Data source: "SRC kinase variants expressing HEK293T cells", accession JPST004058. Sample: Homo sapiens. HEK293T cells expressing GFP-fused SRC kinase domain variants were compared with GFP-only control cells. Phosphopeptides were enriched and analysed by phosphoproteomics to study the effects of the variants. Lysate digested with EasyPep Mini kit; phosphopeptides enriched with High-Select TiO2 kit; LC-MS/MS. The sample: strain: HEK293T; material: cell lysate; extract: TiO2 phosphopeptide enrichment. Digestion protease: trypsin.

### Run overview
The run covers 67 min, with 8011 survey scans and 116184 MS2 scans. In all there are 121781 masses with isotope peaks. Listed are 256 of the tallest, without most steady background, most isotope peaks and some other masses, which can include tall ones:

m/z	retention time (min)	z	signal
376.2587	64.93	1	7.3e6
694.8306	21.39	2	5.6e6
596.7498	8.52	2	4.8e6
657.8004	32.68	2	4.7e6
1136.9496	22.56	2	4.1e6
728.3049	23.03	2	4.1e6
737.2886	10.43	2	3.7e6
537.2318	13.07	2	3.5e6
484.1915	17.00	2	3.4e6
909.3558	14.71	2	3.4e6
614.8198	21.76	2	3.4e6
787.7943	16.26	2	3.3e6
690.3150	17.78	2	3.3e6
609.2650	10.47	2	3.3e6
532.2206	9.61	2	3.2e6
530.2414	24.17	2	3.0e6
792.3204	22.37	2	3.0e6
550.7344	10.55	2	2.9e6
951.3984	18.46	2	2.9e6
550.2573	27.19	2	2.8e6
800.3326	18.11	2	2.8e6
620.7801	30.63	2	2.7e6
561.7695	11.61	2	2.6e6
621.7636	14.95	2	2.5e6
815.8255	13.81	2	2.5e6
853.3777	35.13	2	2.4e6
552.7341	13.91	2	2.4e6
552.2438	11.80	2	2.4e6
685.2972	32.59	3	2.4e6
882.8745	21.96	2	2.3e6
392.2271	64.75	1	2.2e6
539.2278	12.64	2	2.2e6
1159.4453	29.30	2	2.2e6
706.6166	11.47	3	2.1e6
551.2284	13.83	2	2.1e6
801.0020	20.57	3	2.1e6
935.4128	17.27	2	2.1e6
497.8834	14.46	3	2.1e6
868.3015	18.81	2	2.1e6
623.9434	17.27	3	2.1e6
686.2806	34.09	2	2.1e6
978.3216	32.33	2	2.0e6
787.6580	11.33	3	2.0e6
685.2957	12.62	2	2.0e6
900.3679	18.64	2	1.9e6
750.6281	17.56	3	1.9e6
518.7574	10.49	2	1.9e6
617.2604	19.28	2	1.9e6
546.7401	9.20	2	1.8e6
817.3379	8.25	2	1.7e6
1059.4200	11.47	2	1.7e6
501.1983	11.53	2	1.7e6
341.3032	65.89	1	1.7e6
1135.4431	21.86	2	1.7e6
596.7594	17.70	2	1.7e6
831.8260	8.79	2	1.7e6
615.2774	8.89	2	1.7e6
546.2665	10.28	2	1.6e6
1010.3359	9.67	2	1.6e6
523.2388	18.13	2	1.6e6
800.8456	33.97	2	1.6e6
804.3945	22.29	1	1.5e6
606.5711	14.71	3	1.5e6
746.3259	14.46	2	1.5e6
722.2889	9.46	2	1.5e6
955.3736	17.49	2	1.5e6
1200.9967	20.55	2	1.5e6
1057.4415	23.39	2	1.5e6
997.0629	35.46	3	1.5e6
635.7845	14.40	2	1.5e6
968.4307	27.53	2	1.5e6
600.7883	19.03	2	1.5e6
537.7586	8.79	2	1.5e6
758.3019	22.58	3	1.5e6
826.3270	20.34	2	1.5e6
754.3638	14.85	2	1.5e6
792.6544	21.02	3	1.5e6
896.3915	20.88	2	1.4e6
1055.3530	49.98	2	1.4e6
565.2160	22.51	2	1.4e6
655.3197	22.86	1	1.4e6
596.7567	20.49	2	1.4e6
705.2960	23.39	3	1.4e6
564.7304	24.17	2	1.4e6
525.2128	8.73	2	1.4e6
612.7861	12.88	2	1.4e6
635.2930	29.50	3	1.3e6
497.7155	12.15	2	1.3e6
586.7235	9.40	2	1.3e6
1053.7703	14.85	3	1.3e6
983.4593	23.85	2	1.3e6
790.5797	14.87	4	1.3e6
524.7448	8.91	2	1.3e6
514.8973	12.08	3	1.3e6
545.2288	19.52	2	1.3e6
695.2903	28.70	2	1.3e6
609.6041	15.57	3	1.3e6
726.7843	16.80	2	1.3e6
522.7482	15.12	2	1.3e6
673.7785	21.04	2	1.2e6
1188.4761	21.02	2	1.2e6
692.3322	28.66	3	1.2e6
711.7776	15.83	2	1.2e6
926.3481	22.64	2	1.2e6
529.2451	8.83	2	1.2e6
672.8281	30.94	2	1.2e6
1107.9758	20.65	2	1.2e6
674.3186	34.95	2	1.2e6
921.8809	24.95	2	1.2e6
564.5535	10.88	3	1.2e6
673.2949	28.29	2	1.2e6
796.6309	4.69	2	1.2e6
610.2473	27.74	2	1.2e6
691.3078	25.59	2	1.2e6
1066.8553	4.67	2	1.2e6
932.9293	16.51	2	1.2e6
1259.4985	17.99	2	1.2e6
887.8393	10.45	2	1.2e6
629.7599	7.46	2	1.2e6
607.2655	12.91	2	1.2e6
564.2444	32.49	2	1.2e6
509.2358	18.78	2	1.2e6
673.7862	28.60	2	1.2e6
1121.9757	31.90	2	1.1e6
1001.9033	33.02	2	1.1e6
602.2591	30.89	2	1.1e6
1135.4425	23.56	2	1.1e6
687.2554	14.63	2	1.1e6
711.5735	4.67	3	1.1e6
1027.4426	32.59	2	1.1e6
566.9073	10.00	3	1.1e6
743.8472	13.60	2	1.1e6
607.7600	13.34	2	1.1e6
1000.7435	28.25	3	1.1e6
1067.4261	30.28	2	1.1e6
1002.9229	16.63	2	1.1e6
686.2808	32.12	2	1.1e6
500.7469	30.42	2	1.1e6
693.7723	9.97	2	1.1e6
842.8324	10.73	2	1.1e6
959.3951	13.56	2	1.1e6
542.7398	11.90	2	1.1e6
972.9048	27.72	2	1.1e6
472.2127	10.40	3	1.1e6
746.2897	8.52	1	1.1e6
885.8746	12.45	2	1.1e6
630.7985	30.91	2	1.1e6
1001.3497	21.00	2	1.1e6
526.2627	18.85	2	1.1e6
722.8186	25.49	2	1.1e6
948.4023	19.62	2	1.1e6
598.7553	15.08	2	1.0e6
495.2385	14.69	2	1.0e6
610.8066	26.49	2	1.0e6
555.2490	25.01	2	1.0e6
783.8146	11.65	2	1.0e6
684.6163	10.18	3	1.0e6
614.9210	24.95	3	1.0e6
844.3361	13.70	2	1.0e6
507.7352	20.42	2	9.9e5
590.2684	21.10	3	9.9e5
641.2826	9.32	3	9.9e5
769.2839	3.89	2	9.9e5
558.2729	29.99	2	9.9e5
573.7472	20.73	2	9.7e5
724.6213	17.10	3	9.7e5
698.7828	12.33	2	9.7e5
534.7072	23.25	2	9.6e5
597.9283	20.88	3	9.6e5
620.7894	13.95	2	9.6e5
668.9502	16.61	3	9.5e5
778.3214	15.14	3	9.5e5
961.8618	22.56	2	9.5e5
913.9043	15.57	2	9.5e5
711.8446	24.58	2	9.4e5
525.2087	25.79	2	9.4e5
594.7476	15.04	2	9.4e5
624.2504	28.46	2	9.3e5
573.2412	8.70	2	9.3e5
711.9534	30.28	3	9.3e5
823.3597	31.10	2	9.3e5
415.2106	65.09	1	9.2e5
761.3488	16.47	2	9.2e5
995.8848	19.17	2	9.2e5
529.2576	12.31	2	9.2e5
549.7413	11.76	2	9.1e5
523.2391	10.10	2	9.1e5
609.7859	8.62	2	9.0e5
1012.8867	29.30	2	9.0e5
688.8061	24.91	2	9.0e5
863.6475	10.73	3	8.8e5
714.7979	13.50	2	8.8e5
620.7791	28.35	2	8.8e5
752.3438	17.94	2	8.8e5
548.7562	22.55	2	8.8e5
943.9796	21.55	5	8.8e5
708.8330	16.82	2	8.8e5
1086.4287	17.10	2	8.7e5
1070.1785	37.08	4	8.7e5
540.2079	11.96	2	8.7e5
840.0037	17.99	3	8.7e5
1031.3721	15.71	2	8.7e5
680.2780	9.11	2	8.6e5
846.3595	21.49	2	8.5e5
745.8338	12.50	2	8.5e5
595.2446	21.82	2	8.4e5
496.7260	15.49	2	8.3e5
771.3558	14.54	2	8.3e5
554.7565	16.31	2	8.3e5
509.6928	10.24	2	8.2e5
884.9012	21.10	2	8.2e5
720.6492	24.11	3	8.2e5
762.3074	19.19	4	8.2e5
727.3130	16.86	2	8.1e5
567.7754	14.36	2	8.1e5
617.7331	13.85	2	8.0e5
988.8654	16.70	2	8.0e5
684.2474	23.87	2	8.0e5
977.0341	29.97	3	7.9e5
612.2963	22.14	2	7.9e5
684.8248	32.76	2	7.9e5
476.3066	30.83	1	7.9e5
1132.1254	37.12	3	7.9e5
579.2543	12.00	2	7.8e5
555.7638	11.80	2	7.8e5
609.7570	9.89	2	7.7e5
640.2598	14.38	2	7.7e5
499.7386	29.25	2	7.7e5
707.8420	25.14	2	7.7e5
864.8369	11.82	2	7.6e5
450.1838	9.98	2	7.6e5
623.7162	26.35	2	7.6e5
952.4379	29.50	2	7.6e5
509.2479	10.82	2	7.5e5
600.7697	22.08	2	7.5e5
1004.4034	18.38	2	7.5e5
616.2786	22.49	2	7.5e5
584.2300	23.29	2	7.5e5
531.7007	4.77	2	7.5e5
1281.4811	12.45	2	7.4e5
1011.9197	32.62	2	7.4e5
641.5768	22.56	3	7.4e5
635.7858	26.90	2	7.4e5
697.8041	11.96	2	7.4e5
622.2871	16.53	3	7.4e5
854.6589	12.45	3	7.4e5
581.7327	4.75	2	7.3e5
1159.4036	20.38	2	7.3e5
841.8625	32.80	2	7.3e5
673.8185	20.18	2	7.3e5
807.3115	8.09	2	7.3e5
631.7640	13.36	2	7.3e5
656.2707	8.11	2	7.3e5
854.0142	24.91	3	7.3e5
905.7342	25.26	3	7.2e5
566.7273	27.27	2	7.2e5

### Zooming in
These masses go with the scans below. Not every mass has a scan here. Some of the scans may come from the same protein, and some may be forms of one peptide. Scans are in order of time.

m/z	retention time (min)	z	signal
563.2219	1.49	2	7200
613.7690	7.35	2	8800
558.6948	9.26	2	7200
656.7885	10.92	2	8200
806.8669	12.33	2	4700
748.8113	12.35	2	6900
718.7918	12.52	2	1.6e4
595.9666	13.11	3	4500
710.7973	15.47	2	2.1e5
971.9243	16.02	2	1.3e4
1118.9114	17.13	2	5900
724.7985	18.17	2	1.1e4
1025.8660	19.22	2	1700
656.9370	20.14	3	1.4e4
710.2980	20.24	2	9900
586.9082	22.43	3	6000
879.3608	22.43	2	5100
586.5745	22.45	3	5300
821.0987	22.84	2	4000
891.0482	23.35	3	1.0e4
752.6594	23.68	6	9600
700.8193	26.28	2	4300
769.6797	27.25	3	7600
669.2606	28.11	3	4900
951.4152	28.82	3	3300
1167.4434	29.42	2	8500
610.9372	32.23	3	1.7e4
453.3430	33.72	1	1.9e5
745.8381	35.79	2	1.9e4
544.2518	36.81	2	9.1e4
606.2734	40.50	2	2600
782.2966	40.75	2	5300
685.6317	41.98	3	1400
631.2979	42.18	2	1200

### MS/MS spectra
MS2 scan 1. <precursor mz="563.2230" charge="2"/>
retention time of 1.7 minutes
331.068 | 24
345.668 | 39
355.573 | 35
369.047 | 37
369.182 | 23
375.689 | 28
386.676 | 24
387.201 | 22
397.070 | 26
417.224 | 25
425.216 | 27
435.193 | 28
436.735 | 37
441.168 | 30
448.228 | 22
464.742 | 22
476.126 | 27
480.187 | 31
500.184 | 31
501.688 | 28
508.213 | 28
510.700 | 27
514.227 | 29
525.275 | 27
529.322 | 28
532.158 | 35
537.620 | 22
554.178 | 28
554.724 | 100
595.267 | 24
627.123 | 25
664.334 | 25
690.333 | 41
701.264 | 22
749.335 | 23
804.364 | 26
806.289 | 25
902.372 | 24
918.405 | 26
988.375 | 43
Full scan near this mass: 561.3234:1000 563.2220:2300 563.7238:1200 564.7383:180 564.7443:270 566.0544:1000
Ions assigned: 988.38 is y8, 425.22 is b4, 690.33 is b6 +QH, 345.67 is b6++, 510.70 is b8++ +SY[+79.9663], 331.07 is y2-H2O, 501.69 is b8-H2O++, 514.23 is parent-H3PO4++
Sequence: HSTVQHSY[+79.9663]S (almost certain, 98%)

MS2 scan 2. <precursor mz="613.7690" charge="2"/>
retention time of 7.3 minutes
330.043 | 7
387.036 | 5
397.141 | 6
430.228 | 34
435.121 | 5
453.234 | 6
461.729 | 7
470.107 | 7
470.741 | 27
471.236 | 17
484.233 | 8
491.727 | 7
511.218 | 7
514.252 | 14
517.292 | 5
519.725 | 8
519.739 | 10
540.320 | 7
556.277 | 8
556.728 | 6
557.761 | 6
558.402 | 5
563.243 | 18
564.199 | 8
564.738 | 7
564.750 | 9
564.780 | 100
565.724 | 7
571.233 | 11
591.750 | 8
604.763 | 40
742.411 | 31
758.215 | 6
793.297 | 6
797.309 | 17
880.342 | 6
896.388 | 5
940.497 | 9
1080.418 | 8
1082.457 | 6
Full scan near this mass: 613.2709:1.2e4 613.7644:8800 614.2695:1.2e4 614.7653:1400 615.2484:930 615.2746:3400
Ions assigned: 430.23 is y4, 742.41 is y7 +PSK, 519.73 is y9++ +ES[+79.9663], 563.24 is y10++ +S, 797.31 is b7, 1080.42 is b10 +PGE, 540.32 is y5-H2O, 470.74 is y9-H3PO4++, 511.22 is y9-NH3++, 514.25 is y10-H3PO4++, 571.23 is b6-H3PO4, 491.73 is b10-H3PO4++, 564.78 is parent-H3PO4++, 604.76 is parent-H2O++
Sequence: TSES[+79.9663]PSKPGEK (almost certain, 98%)

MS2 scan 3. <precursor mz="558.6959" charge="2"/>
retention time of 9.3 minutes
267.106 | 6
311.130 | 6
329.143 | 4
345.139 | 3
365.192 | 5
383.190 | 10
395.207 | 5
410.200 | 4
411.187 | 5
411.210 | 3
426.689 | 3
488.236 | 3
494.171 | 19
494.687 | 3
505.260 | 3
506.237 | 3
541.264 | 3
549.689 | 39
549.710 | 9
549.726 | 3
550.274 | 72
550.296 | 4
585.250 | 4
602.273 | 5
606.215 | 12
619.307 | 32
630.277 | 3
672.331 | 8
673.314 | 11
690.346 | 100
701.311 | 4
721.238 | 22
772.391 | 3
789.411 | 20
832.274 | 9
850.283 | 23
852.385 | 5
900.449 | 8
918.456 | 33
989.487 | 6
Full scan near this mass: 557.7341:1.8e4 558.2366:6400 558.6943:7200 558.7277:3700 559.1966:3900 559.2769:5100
Ions assigned: 606.22 is y4, 721.24 is y5 +D, 850.28 is y6 +E, 494.17 is y7++ +H, 267.11 is b2 +EH, 832.27 is y6-H2O, 549.69 is parent-H2O++
Sequence: EHEDGY[+79.9663]MR (almost certain, 99%)
Likely also present: QAEVANQETK, 2+, precursor 559.28. Ions: 329.14 is b3, 505.26 is y4, 619.31 is y5, 690.35 is y6, 789.41 is y7, 918.46 is y8, 989.49 is y9

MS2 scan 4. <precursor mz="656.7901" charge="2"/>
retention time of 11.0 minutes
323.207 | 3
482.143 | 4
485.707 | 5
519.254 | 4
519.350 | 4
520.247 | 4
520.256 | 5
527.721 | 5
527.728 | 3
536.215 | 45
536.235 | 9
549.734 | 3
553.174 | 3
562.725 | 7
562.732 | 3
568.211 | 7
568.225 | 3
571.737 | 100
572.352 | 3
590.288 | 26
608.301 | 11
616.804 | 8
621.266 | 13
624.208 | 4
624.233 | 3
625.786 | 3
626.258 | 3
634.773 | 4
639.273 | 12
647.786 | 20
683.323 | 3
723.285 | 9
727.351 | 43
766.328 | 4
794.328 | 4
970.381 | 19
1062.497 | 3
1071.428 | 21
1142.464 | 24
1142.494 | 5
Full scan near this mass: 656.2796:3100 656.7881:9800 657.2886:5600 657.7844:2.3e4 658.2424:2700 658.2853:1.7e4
Ions assigned: 519.25 is y4, 590.29 is y5 +A, 727.35 is y6 +H, 970.38 is y7 +Y[+79.9663], 1071.43 is y8 +T, 536.22 is y8++, 1142.46 is y9 +A, 571.74 is y9++, 621.27 is y10++ +V, 723.29 is b6, 794.33 is b7 +A, 562.73 is y9-H2O++, 568.21 is b5-H2O, 766.33 is a7, 647.79 is parent-H2O++, 482.14 is internal TY[+79.9663]H
Sequence: AVATY[+79.9663]HANTER (almost certain, 99%)

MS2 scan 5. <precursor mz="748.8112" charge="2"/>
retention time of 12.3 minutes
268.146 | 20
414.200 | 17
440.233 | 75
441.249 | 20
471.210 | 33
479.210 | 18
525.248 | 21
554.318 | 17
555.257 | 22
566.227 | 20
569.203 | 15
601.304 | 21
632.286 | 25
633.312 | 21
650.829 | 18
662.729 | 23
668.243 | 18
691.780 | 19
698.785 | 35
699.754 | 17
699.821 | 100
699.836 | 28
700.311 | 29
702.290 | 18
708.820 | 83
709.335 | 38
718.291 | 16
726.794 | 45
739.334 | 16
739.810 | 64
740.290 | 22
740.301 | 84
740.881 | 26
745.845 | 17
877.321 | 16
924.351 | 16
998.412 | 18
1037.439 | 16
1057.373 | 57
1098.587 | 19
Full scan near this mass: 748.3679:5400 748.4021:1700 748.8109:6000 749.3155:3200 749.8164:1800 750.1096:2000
Ions assigned: 440.23 is y3 +HQR, 555.26 is y4 +D, 1057.37 is b7, 924.35 is b6-H2O, 699.82 is parent-H3PO4++, 739.81 is parent-H2O++, 740.29 is parent-NH3++
Sequence: YRVVY[+79.9663]T[+79.9663]DHQR (less likely, 35%) or Y[+79.9663]RVVY[+79.9663]TDHQR (less likely, 15%) or Y[+79.9663]RVVYT[+79.9663]DHQR (less likely, 5%) or anything else (about even, 45%)
Too few site-determining ions to place the modification firmly.

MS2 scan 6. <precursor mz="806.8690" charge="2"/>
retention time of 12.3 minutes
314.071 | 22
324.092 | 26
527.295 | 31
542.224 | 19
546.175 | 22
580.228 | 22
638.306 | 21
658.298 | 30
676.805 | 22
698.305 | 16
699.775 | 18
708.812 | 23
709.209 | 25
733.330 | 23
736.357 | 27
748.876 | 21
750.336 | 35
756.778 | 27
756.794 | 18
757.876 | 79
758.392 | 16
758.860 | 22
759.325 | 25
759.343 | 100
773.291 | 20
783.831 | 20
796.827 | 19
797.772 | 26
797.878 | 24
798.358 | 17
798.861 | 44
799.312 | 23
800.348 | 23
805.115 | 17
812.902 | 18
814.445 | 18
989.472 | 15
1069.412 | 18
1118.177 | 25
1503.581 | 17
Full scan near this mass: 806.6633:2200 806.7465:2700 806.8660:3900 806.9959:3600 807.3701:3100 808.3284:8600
Ions assigned: no ion series assigned
Sequence: no peptide assigned

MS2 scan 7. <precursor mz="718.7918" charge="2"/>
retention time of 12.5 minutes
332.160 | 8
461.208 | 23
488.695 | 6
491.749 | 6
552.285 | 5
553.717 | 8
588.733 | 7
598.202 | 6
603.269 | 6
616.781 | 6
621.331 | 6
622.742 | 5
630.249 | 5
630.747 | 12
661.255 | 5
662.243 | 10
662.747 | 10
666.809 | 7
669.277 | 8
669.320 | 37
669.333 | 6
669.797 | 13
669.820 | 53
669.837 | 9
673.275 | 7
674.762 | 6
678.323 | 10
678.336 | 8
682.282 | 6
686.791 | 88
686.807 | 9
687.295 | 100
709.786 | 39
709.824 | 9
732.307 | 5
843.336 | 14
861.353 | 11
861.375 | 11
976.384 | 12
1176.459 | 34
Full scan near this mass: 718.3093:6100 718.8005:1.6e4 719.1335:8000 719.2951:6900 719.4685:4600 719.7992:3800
Ions assigned: 603.27 is y4, 732.31 is y5 +E, 861.35 is y6 +E, 976.38 is y7 +D, 488.70 is y7++, 1176.46 is y9 +AE, 588.73 is y9++, 662.24 is y10++ +M[+15.9949], 332.16 is b3 +LM[+15.9949]A, 461.21 is b4 +E, 843.34 is y6-H2O, 630.25 is y10-CH4SO++, 669.80 is parent-H3PO4++, 686.79 is parent-CH4SO++, 709.79 is parent-H2O++, 662.75 is y10++ iso1, 687.30 is parent-CH4SO++ iso1
Sequence: LM[+15.9949]AEDEEGY[+79.9663]RK (almost certain, 99%)

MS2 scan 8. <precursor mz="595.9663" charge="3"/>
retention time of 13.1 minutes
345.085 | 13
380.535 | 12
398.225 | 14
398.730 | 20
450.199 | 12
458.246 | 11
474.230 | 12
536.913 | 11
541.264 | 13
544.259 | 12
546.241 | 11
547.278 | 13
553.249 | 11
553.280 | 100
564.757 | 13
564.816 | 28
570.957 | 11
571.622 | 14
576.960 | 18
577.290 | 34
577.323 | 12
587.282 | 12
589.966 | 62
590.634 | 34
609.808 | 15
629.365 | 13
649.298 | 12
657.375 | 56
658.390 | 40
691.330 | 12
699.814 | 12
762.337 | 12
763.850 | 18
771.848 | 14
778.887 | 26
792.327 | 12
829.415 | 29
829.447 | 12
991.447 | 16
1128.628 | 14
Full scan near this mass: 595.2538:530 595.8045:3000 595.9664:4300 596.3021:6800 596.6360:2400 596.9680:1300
Ions assigned: 658.39 is y6, 398.23 is y7++ +H, 1128.63 is y10 +PVH, 564.82 is y10++, 657.38 is y12++ +GK, 778.89 is y13++ +Y[+79.9663], 829.42 is y14++ +T, 553.28 is y14+++, 576.96 is y15+++ +A, 991.45 is b9, 564.76 is b10++ +H, 699.81 is b13++ +GVN, 763.85 is b14++ +Q, 458.25 is y8-NH3++, 589.97 is parent-H2O+++, 345.09 is internal TY[+79.9663], 577.29 is y15+++ iso1
Sequence: GATY[+79.9663]GKPVHHGVNQLK (almost certain, 99%)

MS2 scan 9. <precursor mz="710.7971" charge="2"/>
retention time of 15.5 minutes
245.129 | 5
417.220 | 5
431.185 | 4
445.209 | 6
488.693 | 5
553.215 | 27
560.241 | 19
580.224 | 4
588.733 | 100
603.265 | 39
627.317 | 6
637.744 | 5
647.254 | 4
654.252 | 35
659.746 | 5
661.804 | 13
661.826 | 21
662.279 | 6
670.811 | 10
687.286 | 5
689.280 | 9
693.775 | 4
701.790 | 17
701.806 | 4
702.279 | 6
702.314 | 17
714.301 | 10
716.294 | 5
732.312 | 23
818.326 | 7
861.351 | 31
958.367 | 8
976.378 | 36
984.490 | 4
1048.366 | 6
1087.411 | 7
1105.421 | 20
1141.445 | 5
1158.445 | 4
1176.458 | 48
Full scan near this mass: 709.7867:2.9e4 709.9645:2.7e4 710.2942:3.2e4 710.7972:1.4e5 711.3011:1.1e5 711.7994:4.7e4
Relative to scan 7, the neutral mass is about 15.99 Da lighter. Recurring here: scan 7's y4, y5, y6, y7, y7++, y9 and y9++. Shifted by that mass, divided by the ion's charge: scan 7's b4 to 445.21, y10++ to 654.25.
Ions assigned: 603.27 is y4, 732.31 is y5 +E, 861.35 is y6 +E, 431.19 is y6++, 976.38 is y7 +D, 488.69 is y7++, 1105.42 is y8 +E, 553.22 is y8++, 1176.46 is y9 +A, 588.73 is y9++, 654.25 is y10++ +M, 245.13 is b2 +LM, 445.21 is b4 +AE, 560.24 is b5 +D, 689.28 is b6 +E, 818.33 is b7 +E, 637.74 is b10++ +GY[+79.9663]R, 714.30 is y5-H2O, 958.37 is y7-H2O, 1087.41 is y8-H2O, 1158.45 is y9-H2O, 580.22 is y9-NH3++, 417.22 is a4, 661.80 is parent-H3PO4++, 701.79 is parent-H2O++, 702.28 is parent-NH3++
Sequence: LMAEDEEGY[+79.9663]RK (almost certain, 99%)

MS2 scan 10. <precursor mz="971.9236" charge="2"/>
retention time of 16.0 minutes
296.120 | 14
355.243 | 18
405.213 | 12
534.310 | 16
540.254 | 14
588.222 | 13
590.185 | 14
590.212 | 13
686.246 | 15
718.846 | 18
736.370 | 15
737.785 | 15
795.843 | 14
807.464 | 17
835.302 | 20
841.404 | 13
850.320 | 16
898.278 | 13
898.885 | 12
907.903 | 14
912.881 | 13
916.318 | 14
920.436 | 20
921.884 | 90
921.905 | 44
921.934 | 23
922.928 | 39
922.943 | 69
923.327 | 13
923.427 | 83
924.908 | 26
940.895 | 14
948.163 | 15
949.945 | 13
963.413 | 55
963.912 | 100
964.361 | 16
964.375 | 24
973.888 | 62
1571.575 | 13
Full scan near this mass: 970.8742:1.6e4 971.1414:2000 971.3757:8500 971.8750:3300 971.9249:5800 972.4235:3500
Ions assigned: 835.30 is y7, 964.36 is y8 +E, 355.24 is b3 +RVV, 1571.58 is y13-NH3, 922.93 is parent-H3PO4++, 963.41 is parent-NH3++, 923.43 is parent-H3PO4++ iso1, 963.91 is parent-NH3++ iso1
Sequence: RVVLKS[+79.9663]DTEQSEDNNE (about even, 40%) or RVVLKSDT[+79.9663]EQSEDNNE (less likely, 15%) or RVVLKSDTEQS[+79.9663]EDNNE (less likely, 5%) or anything else (about even, 40%)
Too few site-determining ions to place the modification firmly.

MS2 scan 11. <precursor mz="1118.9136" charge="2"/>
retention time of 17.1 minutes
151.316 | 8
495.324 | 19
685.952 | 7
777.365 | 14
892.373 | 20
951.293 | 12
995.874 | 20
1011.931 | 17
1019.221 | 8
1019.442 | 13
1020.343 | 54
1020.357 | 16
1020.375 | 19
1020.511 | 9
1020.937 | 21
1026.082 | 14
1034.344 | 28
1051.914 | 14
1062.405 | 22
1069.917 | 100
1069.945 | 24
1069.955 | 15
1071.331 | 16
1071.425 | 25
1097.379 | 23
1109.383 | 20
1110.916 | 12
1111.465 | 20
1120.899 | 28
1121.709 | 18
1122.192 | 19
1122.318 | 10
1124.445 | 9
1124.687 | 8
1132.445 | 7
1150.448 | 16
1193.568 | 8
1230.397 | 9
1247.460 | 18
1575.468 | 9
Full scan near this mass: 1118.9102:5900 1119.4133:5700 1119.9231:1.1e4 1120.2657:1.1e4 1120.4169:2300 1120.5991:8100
Ions assigned: 1230.40 is y9, 1575.47 is y12 +DDD, 495.32 is b5, 777.37 is b7 +S[+79.9663]D, 892.37 is b8 +D, 1132.45 is y9-H3PO4, 1247.46 is y10-H3PO4, 1069.92 is parent-H3PO4++
Sequence: AKPVVS[+79.9663]DDDS[+79.9663]EEEQEEDR (highly likely, 90%)

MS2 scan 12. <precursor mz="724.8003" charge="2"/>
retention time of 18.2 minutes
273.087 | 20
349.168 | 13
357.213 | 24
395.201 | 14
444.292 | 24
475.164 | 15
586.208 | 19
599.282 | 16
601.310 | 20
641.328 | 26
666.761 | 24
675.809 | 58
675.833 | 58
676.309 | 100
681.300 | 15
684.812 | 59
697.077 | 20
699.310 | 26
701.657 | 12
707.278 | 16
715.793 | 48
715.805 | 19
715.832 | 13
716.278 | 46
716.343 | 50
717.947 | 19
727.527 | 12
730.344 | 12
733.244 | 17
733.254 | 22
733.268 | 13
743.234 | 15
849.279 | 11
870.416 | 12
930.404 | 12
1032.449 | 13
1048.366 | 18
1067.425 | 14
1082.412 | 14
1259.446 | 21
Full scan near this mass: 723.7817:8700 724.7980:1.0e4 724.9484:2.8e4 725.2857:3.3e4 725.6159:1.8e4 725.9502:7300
Ions assigned: 475.16 is y3 +GY[+79.9663]R, 733.25 is y5 +EE, 1048.37 is y8 +AED, 601.31 is b5, 716.34 is b6 +D, 586.21 is y4-H2O, 699.31 is b6-NH3, 675.81 is parent-H3PO4++, 715.79 is parent-H2O++, 716.28 is parent-NH3++
Sequence: RLMAEDEEGY[+79.9663]R (highly likely, 90%)

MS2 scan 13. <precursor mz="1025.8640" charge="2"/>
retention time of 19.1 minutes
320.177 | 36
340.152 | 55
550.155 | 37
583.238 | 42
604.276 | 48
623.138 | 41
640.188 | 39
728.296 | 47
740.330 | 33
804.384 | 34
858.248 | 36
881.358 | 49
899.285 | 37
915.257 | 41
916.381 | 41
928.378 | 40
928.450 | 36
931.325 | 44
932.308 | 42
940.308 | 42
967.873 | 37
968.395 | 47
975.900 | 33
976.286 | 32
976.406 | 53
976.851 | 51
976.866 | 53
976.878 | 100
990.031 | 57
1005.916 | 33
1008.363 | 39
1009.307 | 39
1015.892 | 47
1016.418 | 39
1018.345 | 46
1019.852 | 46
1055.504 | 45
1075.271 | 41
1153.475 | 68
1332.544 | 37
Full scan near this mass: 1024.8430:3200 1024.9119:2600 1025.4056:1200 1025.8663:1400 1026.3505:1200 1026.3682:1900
Ions assigned: 928.38 is y7, 1153.48 is y9 +QP, 1055.50 is y9-H3PO4, 623.14 is b5-NH3, 976.88 is parent-H3PO4++
Sequence: QNS[+79.9663]DDEEQPQLS[+79.9663]DEEK (about even, 60%) or anything else (about even, 40%)

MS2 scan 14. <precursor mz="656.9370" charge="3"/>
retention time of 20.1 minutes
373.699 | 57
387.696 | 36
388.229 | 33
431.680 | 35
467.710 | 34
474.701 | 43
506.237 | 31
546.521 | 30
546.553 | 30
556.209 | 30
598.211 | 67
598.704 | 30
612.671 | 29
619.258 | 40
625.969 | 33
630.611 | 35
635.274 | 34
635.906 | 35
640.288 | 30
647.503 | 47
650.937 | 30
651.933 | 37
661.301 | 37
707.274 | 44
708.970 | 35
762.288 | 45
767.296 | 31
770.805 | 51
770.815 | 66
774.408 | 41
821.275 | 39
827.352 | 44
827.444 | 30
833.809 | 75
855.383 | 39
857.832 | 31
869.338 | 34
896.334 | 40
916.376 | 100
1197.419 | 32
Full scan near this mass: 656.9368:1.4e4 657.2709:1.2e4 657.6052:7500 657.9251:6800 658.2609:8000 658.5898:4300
Ions assigned: 598.21 is y9++, 916.38 is y15++, 661.30 is b6, 387.70 is b7++ +L, 467.71 is b8++ +C[+57.0215], 833.81 is b13++, 857.83 is y14-H2O++, 650.94 is parent-H2O+++
Sequence: HVEAHSLC[+57.0215]C[+57.0215]EY[+79.9663]EAVGK (highly likely, 90%)

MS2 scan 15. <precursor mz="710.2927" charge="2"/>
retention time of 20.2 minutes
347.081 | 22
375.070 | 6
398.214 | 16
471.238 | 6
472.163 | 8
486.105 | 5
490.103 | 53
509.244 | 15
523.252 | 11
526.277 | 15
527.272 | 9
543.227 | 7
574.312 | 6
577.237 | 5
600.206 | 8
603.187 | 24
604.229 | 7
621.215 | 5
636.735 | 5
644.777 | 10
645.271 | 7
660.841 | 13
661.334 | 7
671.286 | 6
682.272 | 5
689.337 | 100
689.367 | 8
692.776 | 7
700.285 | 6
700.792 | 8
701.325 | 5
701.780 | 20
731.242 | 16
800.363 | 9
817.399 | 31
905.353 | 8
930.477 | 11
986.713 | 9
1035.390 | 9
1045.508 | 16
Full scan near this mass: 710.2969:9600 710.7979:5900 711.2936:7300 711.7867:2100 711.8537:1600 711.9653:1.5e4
Ions assigned: 398.21 is y4, 526.28 is y5 +Q, 689.34 is y6 +Y, 817.40 is y7 +Q, 930.48 is y8 +L, 1045.51 is y9 +D, 523.25 is y9++, 644.78 is y10++ +Y[+79.9663], 490.10 is b3 +MY[+79.9663]D, 603.19 is b4 +L, 731.24 is b5 +Q, 509.24 is y5-NH3, 800.36 is y7-NH3, 347.08 is a2, 701.78 is parent-NH3++, 600.21 is internal Y[+79.9663]DLQ
Sequence: MY[+79.9663]DLQYQGGHK (almost certain, 99%)

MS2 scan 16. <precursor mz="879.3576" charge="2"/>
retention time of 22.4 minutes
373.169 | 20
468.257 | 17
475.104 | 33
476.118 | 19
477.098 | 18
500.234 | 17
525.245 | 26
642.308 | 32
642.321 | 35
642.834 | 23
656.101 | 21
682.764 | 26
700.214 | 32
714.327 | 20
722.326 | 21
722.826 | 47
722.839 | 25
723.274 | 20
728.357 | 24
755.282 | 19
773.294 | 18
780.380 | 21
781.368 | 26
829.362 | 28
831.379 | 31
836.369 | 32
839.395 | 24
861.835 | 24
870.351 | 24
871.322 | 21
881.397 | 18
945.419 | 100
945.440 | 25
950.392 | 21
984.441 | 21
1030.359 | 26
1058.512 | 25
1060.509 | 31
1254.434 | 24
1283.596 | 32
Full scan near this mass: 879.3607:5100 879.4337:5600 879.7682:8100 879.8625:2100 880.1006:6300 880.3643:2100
Ions assigned: 728.36 is y6, 945.42 is y8 +GC[+57.0215], 1058.51 is y9 +I, 1283.60 is y11 +PQ, 642.31 is y11++, 722.33 is y12++ +C[+57.0215], 475.10 is b3 +AY[+79.9663]C[+57.0215], 700.21 is b5 +PQ, 1030.36 is b8 +IGC[+57.0215], 1254.43 is b10 +SH, 870.35 is parent-H2O++
Sequence: AY[+79.9663]C[+57.0215]PQIGC[+57.0215]SHTDIR (highly likely, 90%)

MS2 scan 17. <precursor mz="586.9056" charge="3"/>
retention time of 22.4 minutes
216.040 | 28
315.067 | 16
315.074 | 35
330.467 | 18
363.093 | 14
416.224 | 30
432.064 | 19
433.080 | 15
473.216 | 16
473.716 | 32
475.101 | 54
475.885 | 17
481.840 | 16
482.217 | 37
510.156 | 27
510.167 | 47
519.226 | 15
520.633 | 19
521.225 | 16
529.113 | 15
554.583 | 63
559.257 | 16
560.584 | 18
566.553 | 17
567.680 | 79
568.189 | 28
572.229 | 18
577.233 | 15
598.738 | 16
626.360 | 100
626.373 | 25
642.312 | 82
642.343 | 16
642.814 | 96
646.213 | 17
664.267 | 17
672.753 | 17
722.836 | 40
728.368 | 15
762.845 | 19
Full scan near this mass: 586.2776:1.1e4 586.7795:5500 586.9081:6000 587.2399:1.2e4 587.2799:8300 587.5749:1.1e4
Ions assigned: 728.37 is y6, 473.22 is y8++ +GC[+57.0215], 642.31 is y11++ +PQI, 315.07 is b2 +AY[+79.9663], 475.10 is b3 +C[+57.0215], 216.04 is Y(ph) immonium, 473.72 is y8++ iso1, 642.81 is y11++ iso1
Sequence: AY[+79.9663]C[+57.0215]PQIGC[+57.0215]SHTDIR with an M+1 precursor (less likely, 15%) or AY[+79.9663]C[+57.0215]PQ[+0.9840]IGC[+57.0215]SHTDIR (less likely, 10%) or anything else (more likely than not, 75%)
Deamidation and a 13C precursor both add about 1 Da.

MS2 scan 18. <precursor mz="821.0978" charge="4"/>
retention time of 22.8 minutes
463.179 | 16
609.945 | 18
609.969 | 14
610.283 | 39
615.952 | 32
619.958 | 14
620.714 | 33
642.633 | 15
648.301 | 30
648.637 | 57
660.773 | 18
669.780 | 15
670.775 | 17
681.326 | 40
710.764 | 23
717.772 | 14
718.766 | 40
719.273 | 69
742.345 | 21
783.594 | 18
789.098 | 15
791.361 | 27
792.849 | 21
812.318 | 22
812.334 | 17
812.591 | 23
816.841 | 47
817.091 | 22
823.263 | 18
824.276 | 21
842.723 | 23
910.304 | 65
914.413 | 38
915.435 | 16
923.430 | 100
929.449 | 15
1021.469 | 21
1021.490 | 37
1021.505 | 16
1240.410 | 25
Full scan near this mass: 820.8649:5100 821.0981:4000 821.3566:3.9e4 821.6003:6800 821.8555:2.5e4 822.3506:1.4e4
Ions assigned: 823.26 is y7, 910.30 is y8 +S, 1240.41 is y11 +SNE, 620.71 is y11++, 718.77 is y13++ +PV, 923.43 is b19++, 615.95 is b19+++, 648.30 is b20+++ +P, 1021.49 is b21++ +V, 681.33 is b21+++, 791.36 is b24+++ +SNE, 812.32 is y8-H3PO4, 669.78 is y13-H3PO4++, 914.41 is b19-H2O++, 816.84 is parent-NH3++++, 648.64 is b20+++ iso1, 719.27 is y13++ iso1, 817.09 is parent-NH3++++ iso1
Sequence: SPSPSSPAAVNHHSSSDISPVSNESTSS[+79.9663]S[+79.9663]PGK (less likely, 20%) or SPSPSSPAAVNHHSSSDISPVSNESTS[+79.9663]SS[+79.9663]PGK (less likely, 20%) or SPSPSSPAAVNHHSSSDISPVSNEST[+79.9663]SSS[+79.9663]PGK (less likely, 5%) or anything else (about even, 55%)
Too few site-determining ions to place the modification firmly.

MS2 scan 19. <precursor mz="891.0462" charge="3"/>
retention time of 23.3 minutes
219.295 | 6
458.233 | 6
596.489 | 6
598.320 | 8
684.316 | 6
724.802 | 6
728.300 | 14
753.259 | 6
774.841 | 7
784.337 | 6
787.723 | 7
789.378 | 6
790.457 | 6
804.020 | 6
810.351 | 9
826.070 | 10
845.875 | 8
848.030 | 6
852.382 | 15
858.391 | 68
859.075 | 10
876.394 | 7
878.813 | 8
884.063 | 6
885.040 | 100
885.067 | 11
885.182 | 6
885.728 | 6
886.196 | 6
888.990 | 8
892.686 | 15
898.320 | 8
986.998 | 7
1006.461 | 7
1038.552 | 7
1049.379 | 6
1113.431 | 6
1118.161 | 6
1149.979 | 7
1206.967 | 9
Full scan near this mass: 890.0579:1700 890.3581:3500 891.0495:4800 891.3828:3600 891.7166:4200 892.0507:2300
Ions assigned: no ion series assigned
Sequence: no reliable match

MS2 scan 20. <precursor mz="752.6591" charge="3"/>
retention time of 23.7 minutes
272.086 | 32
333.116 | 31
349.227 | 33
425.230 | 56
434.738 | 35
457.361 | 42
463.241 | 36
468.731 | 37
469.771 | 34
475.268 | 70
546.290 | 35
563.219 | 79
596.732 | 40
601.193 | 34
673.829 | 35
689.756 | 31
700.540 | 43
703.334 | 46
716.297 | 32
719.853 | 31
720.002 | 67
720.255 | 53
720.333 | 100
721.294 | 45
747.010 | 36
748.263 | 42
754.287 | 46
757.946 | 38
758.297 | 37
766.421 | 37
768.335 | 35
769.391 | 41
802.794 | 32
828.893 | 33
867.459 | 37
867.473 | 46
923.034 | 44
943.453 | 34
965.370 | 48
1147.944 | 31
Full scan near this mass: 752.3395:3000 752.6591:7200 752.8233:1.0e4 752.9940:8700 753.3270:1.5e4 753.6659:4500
Ions assigned: 721.29 is y6, 965.37 is y8 +DE, 802.79 is y14++, 766.42 is b7, 867.47 is b8 +T, 768.34 is b14++, 601.19 is y10-H2O++, 596.73 is y11-H3PO4++, 425.23 is b8-H2O++, 720.00 is parent-H3PO4+++, 720.33 is parent-H3PO4+++ iso1
Sequence: AVRPEVNTVAS[+79.9663]SDEVC[+57.0215]DGDR (more likely than not, 65%) or AVRPEVNTVASS[+79.9663]DEVC[+57.0215]DGDR (less likely, 20%) or anything else (less likely, 15%)
Too few site-determining ions to place the modification firmly.

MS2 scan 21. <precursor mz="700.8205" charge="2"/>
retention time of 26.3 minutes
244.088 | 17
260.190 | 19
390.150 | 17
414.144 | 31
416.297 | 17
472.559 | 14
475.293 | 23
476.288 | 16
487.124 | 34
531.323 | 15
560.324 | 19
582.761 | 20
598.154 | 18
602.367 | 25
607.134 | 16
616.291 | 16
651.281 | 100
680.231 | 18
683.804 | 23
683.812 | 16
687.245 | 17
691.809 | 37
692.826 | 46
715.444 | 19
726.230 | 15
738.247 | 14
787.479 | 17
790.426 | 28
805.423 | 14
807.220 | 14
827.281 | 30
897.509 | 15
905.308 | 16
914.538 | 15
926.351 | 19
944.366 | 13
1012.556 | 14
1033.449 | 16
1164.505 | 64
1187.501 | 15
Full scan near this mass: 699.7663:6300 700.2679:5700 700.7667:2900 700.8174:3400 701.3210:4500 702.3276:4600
Ions assigned: 475.29 is y4, 790.43 is y7 +DTV, 1033.45 is y8 +Y[+79.9663], 1164.51 is y9 +M, 582.76 is y9++, 651.28 is y10++ +H, 726.23 is b5, 827.28 is b6 +T, 414.14 is b6++, 926.35 is b7 +V, 691.81 is parent-H2O++
Sequence: VHMY[+79.9663]DTVSQIK (almost certain, 99%)

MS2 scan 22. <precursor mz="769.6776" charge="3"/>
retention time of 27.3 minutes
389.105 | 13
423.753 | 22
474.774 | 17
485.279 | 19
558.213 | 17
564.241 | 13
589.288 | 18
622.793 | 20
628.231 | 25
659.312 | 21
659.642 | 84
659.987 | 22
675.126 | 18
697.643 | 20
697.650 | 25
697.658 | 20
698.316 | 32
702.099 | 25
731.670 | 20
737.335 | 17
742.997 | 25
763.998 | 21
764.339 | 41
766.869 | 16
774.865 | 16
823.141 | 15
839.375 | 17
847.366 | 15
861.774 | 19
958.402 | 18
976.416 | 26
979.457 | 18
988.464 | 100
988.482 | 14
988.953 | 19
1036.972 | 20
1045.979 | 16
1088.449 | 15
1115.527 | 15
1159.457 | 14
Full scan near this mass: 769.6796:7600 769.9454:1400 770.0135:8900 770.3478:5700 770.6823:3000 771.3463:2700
Ions assigned: 847.37 is y6, 976.42 is y7 +E, 774.87 is y12++, 988.46 is y16++, 659.31 is y16+++, 1045.98 is y17++ +D, 697.65 is y17+++, 485.28 is y4-H2O, 958.40 is y7-H2O, 979.46 is y16-H2O++, 1036.97 is y17-H2O++, 764.00 is parent-NH3+++, 764.34 is parent-NH3+++ iso1
Sequence: DTDPDSKPFSLQETY[+79.9663]EAKR (highly likely, 90%)

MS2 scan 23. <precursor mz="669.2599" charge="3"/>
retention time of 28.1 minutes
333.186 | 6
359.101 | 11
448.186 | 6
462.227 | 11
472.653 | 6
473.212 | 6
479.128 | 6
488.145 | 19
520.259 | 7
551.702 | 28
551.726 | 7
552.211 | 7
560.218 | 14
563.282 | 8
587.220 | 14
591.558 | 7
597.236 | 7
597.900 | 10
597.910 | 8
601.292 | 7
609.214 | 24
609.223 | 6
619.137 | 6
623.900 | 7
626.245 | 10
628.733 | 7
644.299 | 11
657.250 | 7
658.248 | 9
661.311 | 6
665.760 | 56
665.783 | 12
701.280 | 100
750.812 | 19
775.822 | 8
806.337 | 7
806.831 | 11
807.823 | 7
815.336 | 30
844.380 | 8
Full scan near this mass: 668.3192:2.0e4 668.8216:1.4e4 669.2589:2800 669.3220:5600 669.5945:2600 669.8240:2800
Ions assigned: 333.19 is y3 +TGR, 462.23 is y4 +E, 551.70 is y8++, 609.21 is y9++ +D, 665.76 is y10++ +L, 701.28 is y11++ +A, 750.81 is y12++ +V, 815.34 is y13++ +E, 597.24 is y14+++ +C[+57.0215], 626.25 is y15+++ +S, 657.25 is y10-NH3++, 806.34 is y13-H2O++, 806.83 is y13-NH3++, 359.10 is b3-H2O, 488.15 is b4-H2O, 587.22 is b5-H2O, 658.25 is b6-H2O
Sequence: ESC[+57.0215]EVALDMY[+79.9663]EHETGR (almost certain, 99%)

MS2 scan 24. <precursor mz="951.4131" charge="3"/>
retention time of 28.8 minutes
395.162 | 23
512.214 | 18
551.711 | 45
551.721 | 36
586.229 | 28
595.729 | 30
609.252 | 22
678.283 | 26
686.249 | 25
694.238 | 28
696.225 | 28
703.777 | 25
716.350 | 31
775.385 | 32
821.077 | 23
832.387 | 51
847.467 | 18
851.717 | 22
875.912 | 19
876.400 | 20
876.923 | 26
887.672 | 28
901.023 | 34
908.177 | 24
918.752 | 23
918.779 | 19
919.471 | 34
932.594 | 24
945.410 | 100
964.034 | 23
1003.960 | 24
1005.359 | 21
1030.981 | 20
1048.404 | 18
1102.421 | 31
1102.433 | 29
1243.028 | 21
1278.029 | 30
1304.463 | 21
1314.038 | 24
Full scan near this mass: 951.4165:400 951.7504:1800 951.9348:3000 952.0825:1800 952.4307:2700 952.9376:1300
Ions assigned: 512.21 is y4, 609.25 is y5 +P, 1005.36 is y9, 1102.42 is y10 +P, 551.71 is y10++, 1304.46 is y12 +DS, 832.39 is b17++, 875.91 is b18++ +S, 678.28 is y6-H3PO4, 586.23 is y11-H2O++, 918.75 is parent-H3PO4+++, 945.41 is parent-H2O+++
Sequence: KVPYLASSPSTSDGGTDSPGTAS[+79.9663]PS[+79.9663]PTK (about even, 50%) or KVPYLASSPSTSDGGTDSPGTAS[+79.9663]PSPT[+79.9663]K (less likely, 5%) or anything else (about even, 45%)
Too few site-determining ions to place the modification firmly.

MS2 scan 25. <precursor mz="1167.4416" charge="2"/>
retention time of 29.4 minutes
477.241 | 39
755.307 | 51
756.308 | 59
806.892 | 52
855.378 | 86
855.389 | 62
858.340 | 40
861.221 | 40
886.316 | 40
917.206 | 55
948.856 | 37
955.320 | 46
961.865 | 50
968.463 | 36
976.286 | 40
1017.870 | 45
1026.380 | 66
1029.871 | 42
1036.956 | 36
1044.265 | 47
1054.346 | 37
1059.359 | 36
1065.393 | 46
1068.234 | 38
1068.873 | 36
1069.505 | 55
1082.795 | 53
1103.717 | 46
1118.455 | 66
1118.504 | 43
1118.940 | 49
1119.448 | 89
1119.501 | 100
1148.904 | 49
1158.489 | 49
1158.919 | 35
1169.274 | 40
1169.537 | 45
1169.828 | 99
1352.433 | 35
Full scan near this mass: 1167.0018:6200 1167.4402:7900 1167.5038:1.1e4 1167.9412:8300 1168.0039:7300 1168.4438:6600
Ions assigned: no ion series assigned
Sequence: no peptide assigned

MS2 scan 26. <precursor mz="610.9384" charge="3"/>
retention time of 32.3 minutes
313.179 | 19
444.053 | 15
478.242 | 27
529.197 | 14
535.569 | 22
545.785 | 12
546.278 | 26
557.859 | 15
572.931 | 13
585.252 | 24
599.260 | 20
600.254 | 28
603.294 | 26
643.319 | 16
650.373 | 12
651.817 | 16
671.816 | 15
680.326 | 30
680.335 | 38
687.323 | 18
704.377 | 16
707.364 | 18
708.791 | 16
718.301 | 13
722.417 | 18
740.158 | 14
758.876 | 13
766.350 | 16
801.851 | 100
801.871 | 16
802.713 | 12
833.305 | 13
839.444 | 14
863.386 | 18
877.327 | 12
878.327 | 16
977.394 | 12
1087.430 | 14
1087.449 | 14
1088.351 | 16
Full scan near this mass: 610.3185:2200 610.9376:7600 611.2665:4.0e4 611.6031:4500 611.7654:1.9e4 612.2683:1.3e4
Ions assigned: 839.44 is y6, 545.79 is y8++ +NH, 603.29 is y9++ +D, 651.82 is y10++ +P, 680.34 is y11++ +G, 801.85 is y12++ +Y[+79.9663], 643.32 is y10-NH3++, 671.82 is y11-NH3++, 1087.43 is b9-H2O
Sequence: DLY[+79.9663]GPDNHLVEWHR (highly likely, 90%)

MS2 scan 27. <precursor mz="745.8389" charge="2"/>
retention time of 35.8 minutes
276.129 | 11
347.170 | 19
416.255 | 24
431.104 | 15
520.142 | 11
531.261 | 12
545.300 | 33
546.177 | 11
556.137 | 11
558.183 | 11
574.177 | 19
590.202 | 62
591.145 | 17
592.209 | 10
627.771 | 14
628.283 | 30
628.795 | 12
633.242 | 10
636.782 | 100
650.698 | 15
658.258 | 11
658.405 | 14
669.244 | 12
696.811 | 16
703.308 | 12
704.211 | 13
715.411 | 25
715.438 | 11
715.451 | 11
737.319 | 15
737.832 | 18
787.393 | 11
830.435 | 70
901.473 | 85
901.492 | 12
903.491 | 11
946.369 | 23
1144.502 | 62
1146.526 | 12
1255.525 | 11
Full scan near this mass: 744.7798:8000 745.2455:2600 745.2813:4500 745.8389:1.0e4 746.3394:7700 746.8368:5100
Ions assigned: 416.26 is y3 +QLR, 545.30 is y4 +E, 715.41 is y6 +GL, 830.44 is y7 +D, 901.47 is y8 +A, 1144.50 is y9 +Y[+79.9663], 636.78 is y10++ +Q, 347.17 is b3 +AFQ, 590.20 is b4 +Y[+79.9663], 946.37 is b8, 1255.53 is y10-NH3, 627.77 is y10-H2O++, 737.32 is parent-NH3++
Sequence: AFQY[+79.9663]ADGLEQLR (almost certain, 99%)

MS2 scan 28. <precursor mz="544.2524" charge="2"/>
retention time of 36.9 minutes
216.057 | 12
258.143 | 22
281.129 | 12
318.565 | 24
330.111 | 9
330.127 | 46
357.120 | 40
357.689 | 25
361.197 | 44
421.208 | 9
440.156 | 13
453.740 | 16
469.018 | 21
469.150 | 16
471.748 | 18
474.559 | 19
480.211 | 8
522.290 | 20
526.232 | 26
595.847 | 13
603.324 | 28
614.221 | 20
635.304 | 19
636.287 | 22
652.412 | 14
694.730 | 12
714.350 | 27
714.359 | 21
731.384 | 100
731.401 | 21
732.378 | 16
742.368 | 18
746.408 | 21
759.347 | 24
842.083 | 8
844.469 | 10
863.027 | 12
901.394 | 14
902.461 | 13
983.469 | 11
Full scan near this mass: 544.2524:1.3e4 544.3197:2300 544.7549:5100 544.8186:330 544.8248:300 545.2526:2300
Ions assigned: 361.20 is y2 +WR, 603.32 is y4 +EL, 731.38 is y5 +Q, 844.47 is y6 +I, 357.12 is b2 +Y[+79.9663]I, 614.22 is b4 +QE, 714.36 is y5-NH3
Sequence: Y[+79.9663]IQELWR (almost certain, 99%)

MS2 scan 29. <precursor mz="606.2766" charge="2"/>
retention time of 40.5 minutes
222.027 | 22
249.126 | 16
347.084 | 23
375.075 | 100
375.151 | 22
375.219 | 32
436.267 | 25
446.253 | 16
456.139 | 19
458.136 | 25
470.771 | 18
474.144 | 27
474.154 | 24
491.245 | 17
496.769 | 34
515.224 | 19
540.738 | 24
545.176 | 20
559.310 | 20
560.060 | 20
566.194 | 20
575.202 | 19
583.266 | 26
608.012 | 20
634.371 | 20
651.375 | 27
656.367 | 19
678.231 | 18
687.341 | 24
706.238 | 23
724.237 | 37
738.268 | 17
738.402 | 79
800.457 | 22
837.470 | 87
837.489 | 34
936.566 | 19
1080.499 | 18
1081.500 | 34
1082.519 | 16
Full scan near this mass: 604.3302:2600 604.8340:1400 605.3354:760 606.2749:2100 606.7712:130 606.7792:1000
Ions assigned: 375.22 is y3 +LDK, 651.38 is y5 +YL, 738.40 is y6 +S, 837.47 is y7 +V, 1080.50 is y8 +Y[+79.9663], 375.08 is b2 +MY[+79.9663], 474.14 is b3 +V, 724.24 is b5 +SY, 456.14 is b3-H2O, 706.24 is b5-H2O, 347.08 is a2
Sequence: MY[+79.9663]VSYLLDK (almost certain, 99%)

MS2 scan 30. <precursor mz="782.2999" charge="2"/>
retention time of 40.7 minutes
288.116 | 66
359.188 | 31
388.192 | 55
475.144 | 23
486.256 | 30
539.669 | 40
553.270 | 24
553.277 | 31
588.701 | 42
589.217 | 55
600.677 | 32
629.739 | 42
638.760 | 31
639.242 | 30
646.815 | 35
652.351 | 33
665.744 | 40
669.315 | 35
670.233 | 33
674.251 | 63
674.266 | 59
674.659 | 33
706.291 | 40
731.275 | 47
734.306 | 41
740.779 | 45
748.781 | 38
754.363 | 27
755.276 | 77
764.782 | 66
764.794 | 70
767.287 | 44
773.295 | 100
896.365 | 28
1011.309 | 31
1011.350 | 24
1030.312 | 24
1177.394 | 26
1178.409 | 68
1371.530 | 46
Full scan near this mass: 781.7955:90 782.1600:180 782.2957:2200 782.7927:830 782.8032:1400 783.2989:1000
Ions assigned: no ion series assigned
Sequence: not identified

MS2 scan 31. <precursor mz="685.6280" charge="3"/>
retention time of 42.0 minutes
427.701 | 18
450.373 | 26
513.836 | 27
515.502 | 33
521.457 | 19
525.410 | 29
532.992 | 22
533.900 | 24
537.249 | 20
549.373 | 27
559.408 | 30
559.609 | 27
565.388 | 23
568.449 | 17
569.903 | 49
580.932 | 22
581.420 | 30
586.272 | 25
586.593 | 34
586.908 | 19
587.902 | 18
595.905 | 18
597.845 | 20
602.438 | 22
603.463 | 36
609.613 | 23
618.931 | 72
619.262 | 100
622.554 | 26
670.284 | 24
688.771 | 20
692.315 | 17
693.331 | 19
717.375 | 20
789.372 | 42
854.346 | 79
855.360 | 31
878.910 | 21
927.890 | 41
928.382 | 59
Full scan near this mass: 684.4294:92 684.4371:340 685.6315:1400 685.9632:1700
Ions assigned: 692.32 is y5, 789.37 is y6 +P, 688.77 is y10++, 854.35 is y13++ +PFS, 569.90 is y13+++, 927.89 is y14++ +F
Sequence: TVFPFSY[+79.9663]QESPPRS[+79.9663]PR (about even, 40%) or TVFPFSYQES[+79.9663]PPRS[+79.9663]PR (less likely, 30%) or TVFPFSY[+79.9663]QES[+79.9663]PPRSPR (less likely, 10%) or anything else (less likely, 20%)
Too few site-determining ions to place the modification firmly.

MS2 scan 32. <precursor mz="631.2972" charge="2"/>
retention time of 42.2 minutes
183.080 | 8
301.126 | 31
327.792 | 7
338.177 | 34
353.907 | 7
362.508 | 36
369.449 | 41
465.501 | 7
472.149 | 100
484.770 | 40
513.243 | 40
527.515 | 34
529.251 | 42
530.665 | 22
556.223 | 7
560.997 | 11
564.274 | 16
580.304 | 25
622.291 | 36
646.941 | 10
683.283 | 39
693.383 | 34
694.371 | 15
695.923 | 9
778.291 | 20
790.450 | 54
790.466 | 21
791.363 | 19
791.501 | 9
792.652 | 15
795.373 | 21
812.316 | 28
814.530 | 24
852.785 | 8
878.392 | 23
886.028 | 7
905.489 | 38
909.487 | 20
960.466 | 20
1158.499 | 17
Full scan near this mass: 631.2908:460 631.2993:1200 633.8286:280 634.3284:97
Ions assigned: 338.18 is y2 +YR, 580.30 is y4 +LE, 693.38 is y5 +L, 790.45 is y6 +P, 905.49 is y7 +D, 472.15 is b3 +LY[+79.9663]D, 795.37 is b6 +PLL, 622.29 is parent-H2O++
Sequence: LY[+79.9663]DPLLEYR (almost certain, 99%)

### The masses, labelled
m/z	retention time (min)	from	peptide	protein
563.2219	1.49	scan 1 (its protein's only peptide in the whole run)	HSTVQHSY[+79.9663]S	DSG2 (rests on one peptide)
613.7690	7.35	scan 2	TSES[+79.9663]PSKPGEK	CAST
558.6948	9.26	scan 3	EHEDGY[+79.9663]MR	HINFP
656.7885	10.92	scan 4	AVATY[+79.9663]HANTER	SMARCA4
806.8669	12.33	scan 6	no label	-
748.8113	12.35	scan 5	YRVVY[+79.9663]T[+79.9663]DHQR (only a guess)	CDX2 (or a close relative), if the peptide is right
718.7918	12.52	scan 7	LM[+15.9949]AEDEEGY[+79.9663]RK	SMARCA4 (or a close relative)
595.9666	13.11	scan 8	GATY[+79.9663]GKPVHHGVNQLK	RPL15
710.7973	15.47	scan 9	LMAEDEEGY[+79.9663]RK	SMARCA4 (or a close relative)
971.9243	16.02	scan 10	RVVLKS[+79.9663]DTEQSEDNNE (only a guess)	ANK2, if the peptide is right
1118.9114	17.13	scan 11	AKPVVS[+79.9663]DDDS[+79.9663]EEEQEEDR	SMARCA4
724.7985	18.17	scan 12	RLMAEDEEGY[+79.9663]R	SMARCA4 (or a close relative)
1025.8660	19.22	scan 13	QNS[+79.9663]DDEEQPQLS[+79.9663]DEEK (uncertain)	LEO1, if the peptide is right
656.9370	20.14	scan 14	HVEAHSLC[+57.0215]C[+57.0215]EY[+79.9663]EAVGK	HINFP
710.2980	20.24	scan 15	MY[+79.9663]DLQYQGGHK	CBX4
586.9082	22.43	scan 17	AY[+79.9663]C[+57.0215]PQIGC[+57.0215]SHTDIR with an M+1 precursor (only a guess)	NSMCE2, if the peptide is right
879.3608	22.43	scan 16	AY[+79.9663]C[+57.0215]PQIGC[+57.0215]SHTDIR	NSMCE2
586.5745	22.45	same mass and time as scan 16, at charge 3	AY[+79.9663]C[+57.0215]PQIGC[+57.0215]SHTDIR	NSMCE2
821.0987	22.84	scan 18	SPSPSSPAAVNHHSSSDISPVSNESTSS[+79.9663]S[+79.9663]PGK (only a guess)	PEX14, if the peptide is right
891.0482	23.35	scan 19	no label	-
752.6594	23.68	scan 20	AVRPEVNTVAS[+79.9663]SDEVC[+57.0215]DGDR (site uncertain)	PHF2
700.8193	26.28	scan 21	VHMY[+79.9663]DTVSQIK	HIPK1
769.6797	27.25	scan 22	DTDPDSKPFSLQETY[+79.9663]EAKR	SEPTIN11 (or a close relative)
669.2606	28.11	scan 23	ESC[+57.0215]EVALDMY[+79.9663]EHETGR	DOHH
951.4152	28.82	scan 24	KVPYLASSPSTSDGGTDSPGTAS[+79.9663]PS[+79.9663]PTK (uncertain)	KCTD3, if the peptide is right
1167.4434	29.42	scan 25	no label	-
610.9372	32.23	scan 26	DLY[+79.9663]GPDNHLVEWHR	SMARCD1 (or a close relative)
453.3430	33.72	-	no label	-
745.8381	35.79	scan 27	AFQY[+79.9663]ADGLEQLR	DOHH
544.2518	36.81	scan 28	Y[+79.9663]IQELWR	RPL15
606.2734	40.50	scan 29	MY[+79.9663]VSYLLDK	CDX2
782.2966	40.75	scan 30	no label	-
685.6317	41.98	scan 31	TVFPFSY[+79.9663]QESPPRS[+79.9663]PR (site uncertain)	PRKAG2
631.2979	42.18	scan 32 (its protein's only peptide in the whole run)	LY[+79.9663]DPLLEYR	MTMR2 (rests on one peptide)

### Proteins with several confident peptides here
- Scans 3 and 14: 2 peptides of Histone H4 transcription factor (HINFP, Q9BQA5). These scans cover residues 149-164 and 383-390 of its 517 residues.
- Scans 4, 7, 9, 11 and 12: 4 peptides of SWI/SNF-related matrix-associated actin-dependent regulator of chromatin subfamily A member 4 (SMARCA4, P51532). These scans cover residues 503-513, 529-540 and 1622-1639 of its 1647 residues. 2 of the peptides could also come from a close relative.
- Scans 8 and 28: 2 peptides of Large ribosomal subunit protein eL15 (RPL15, P61313). These scans cover residues 6-12 and 78-93 of its 204 residues.
- Scans 23 and 27: 2 peptides of Deoxyhypusine hydroxylase (DOHH, Q9BU89). These scans cover residues 271-298 of its 302 residues.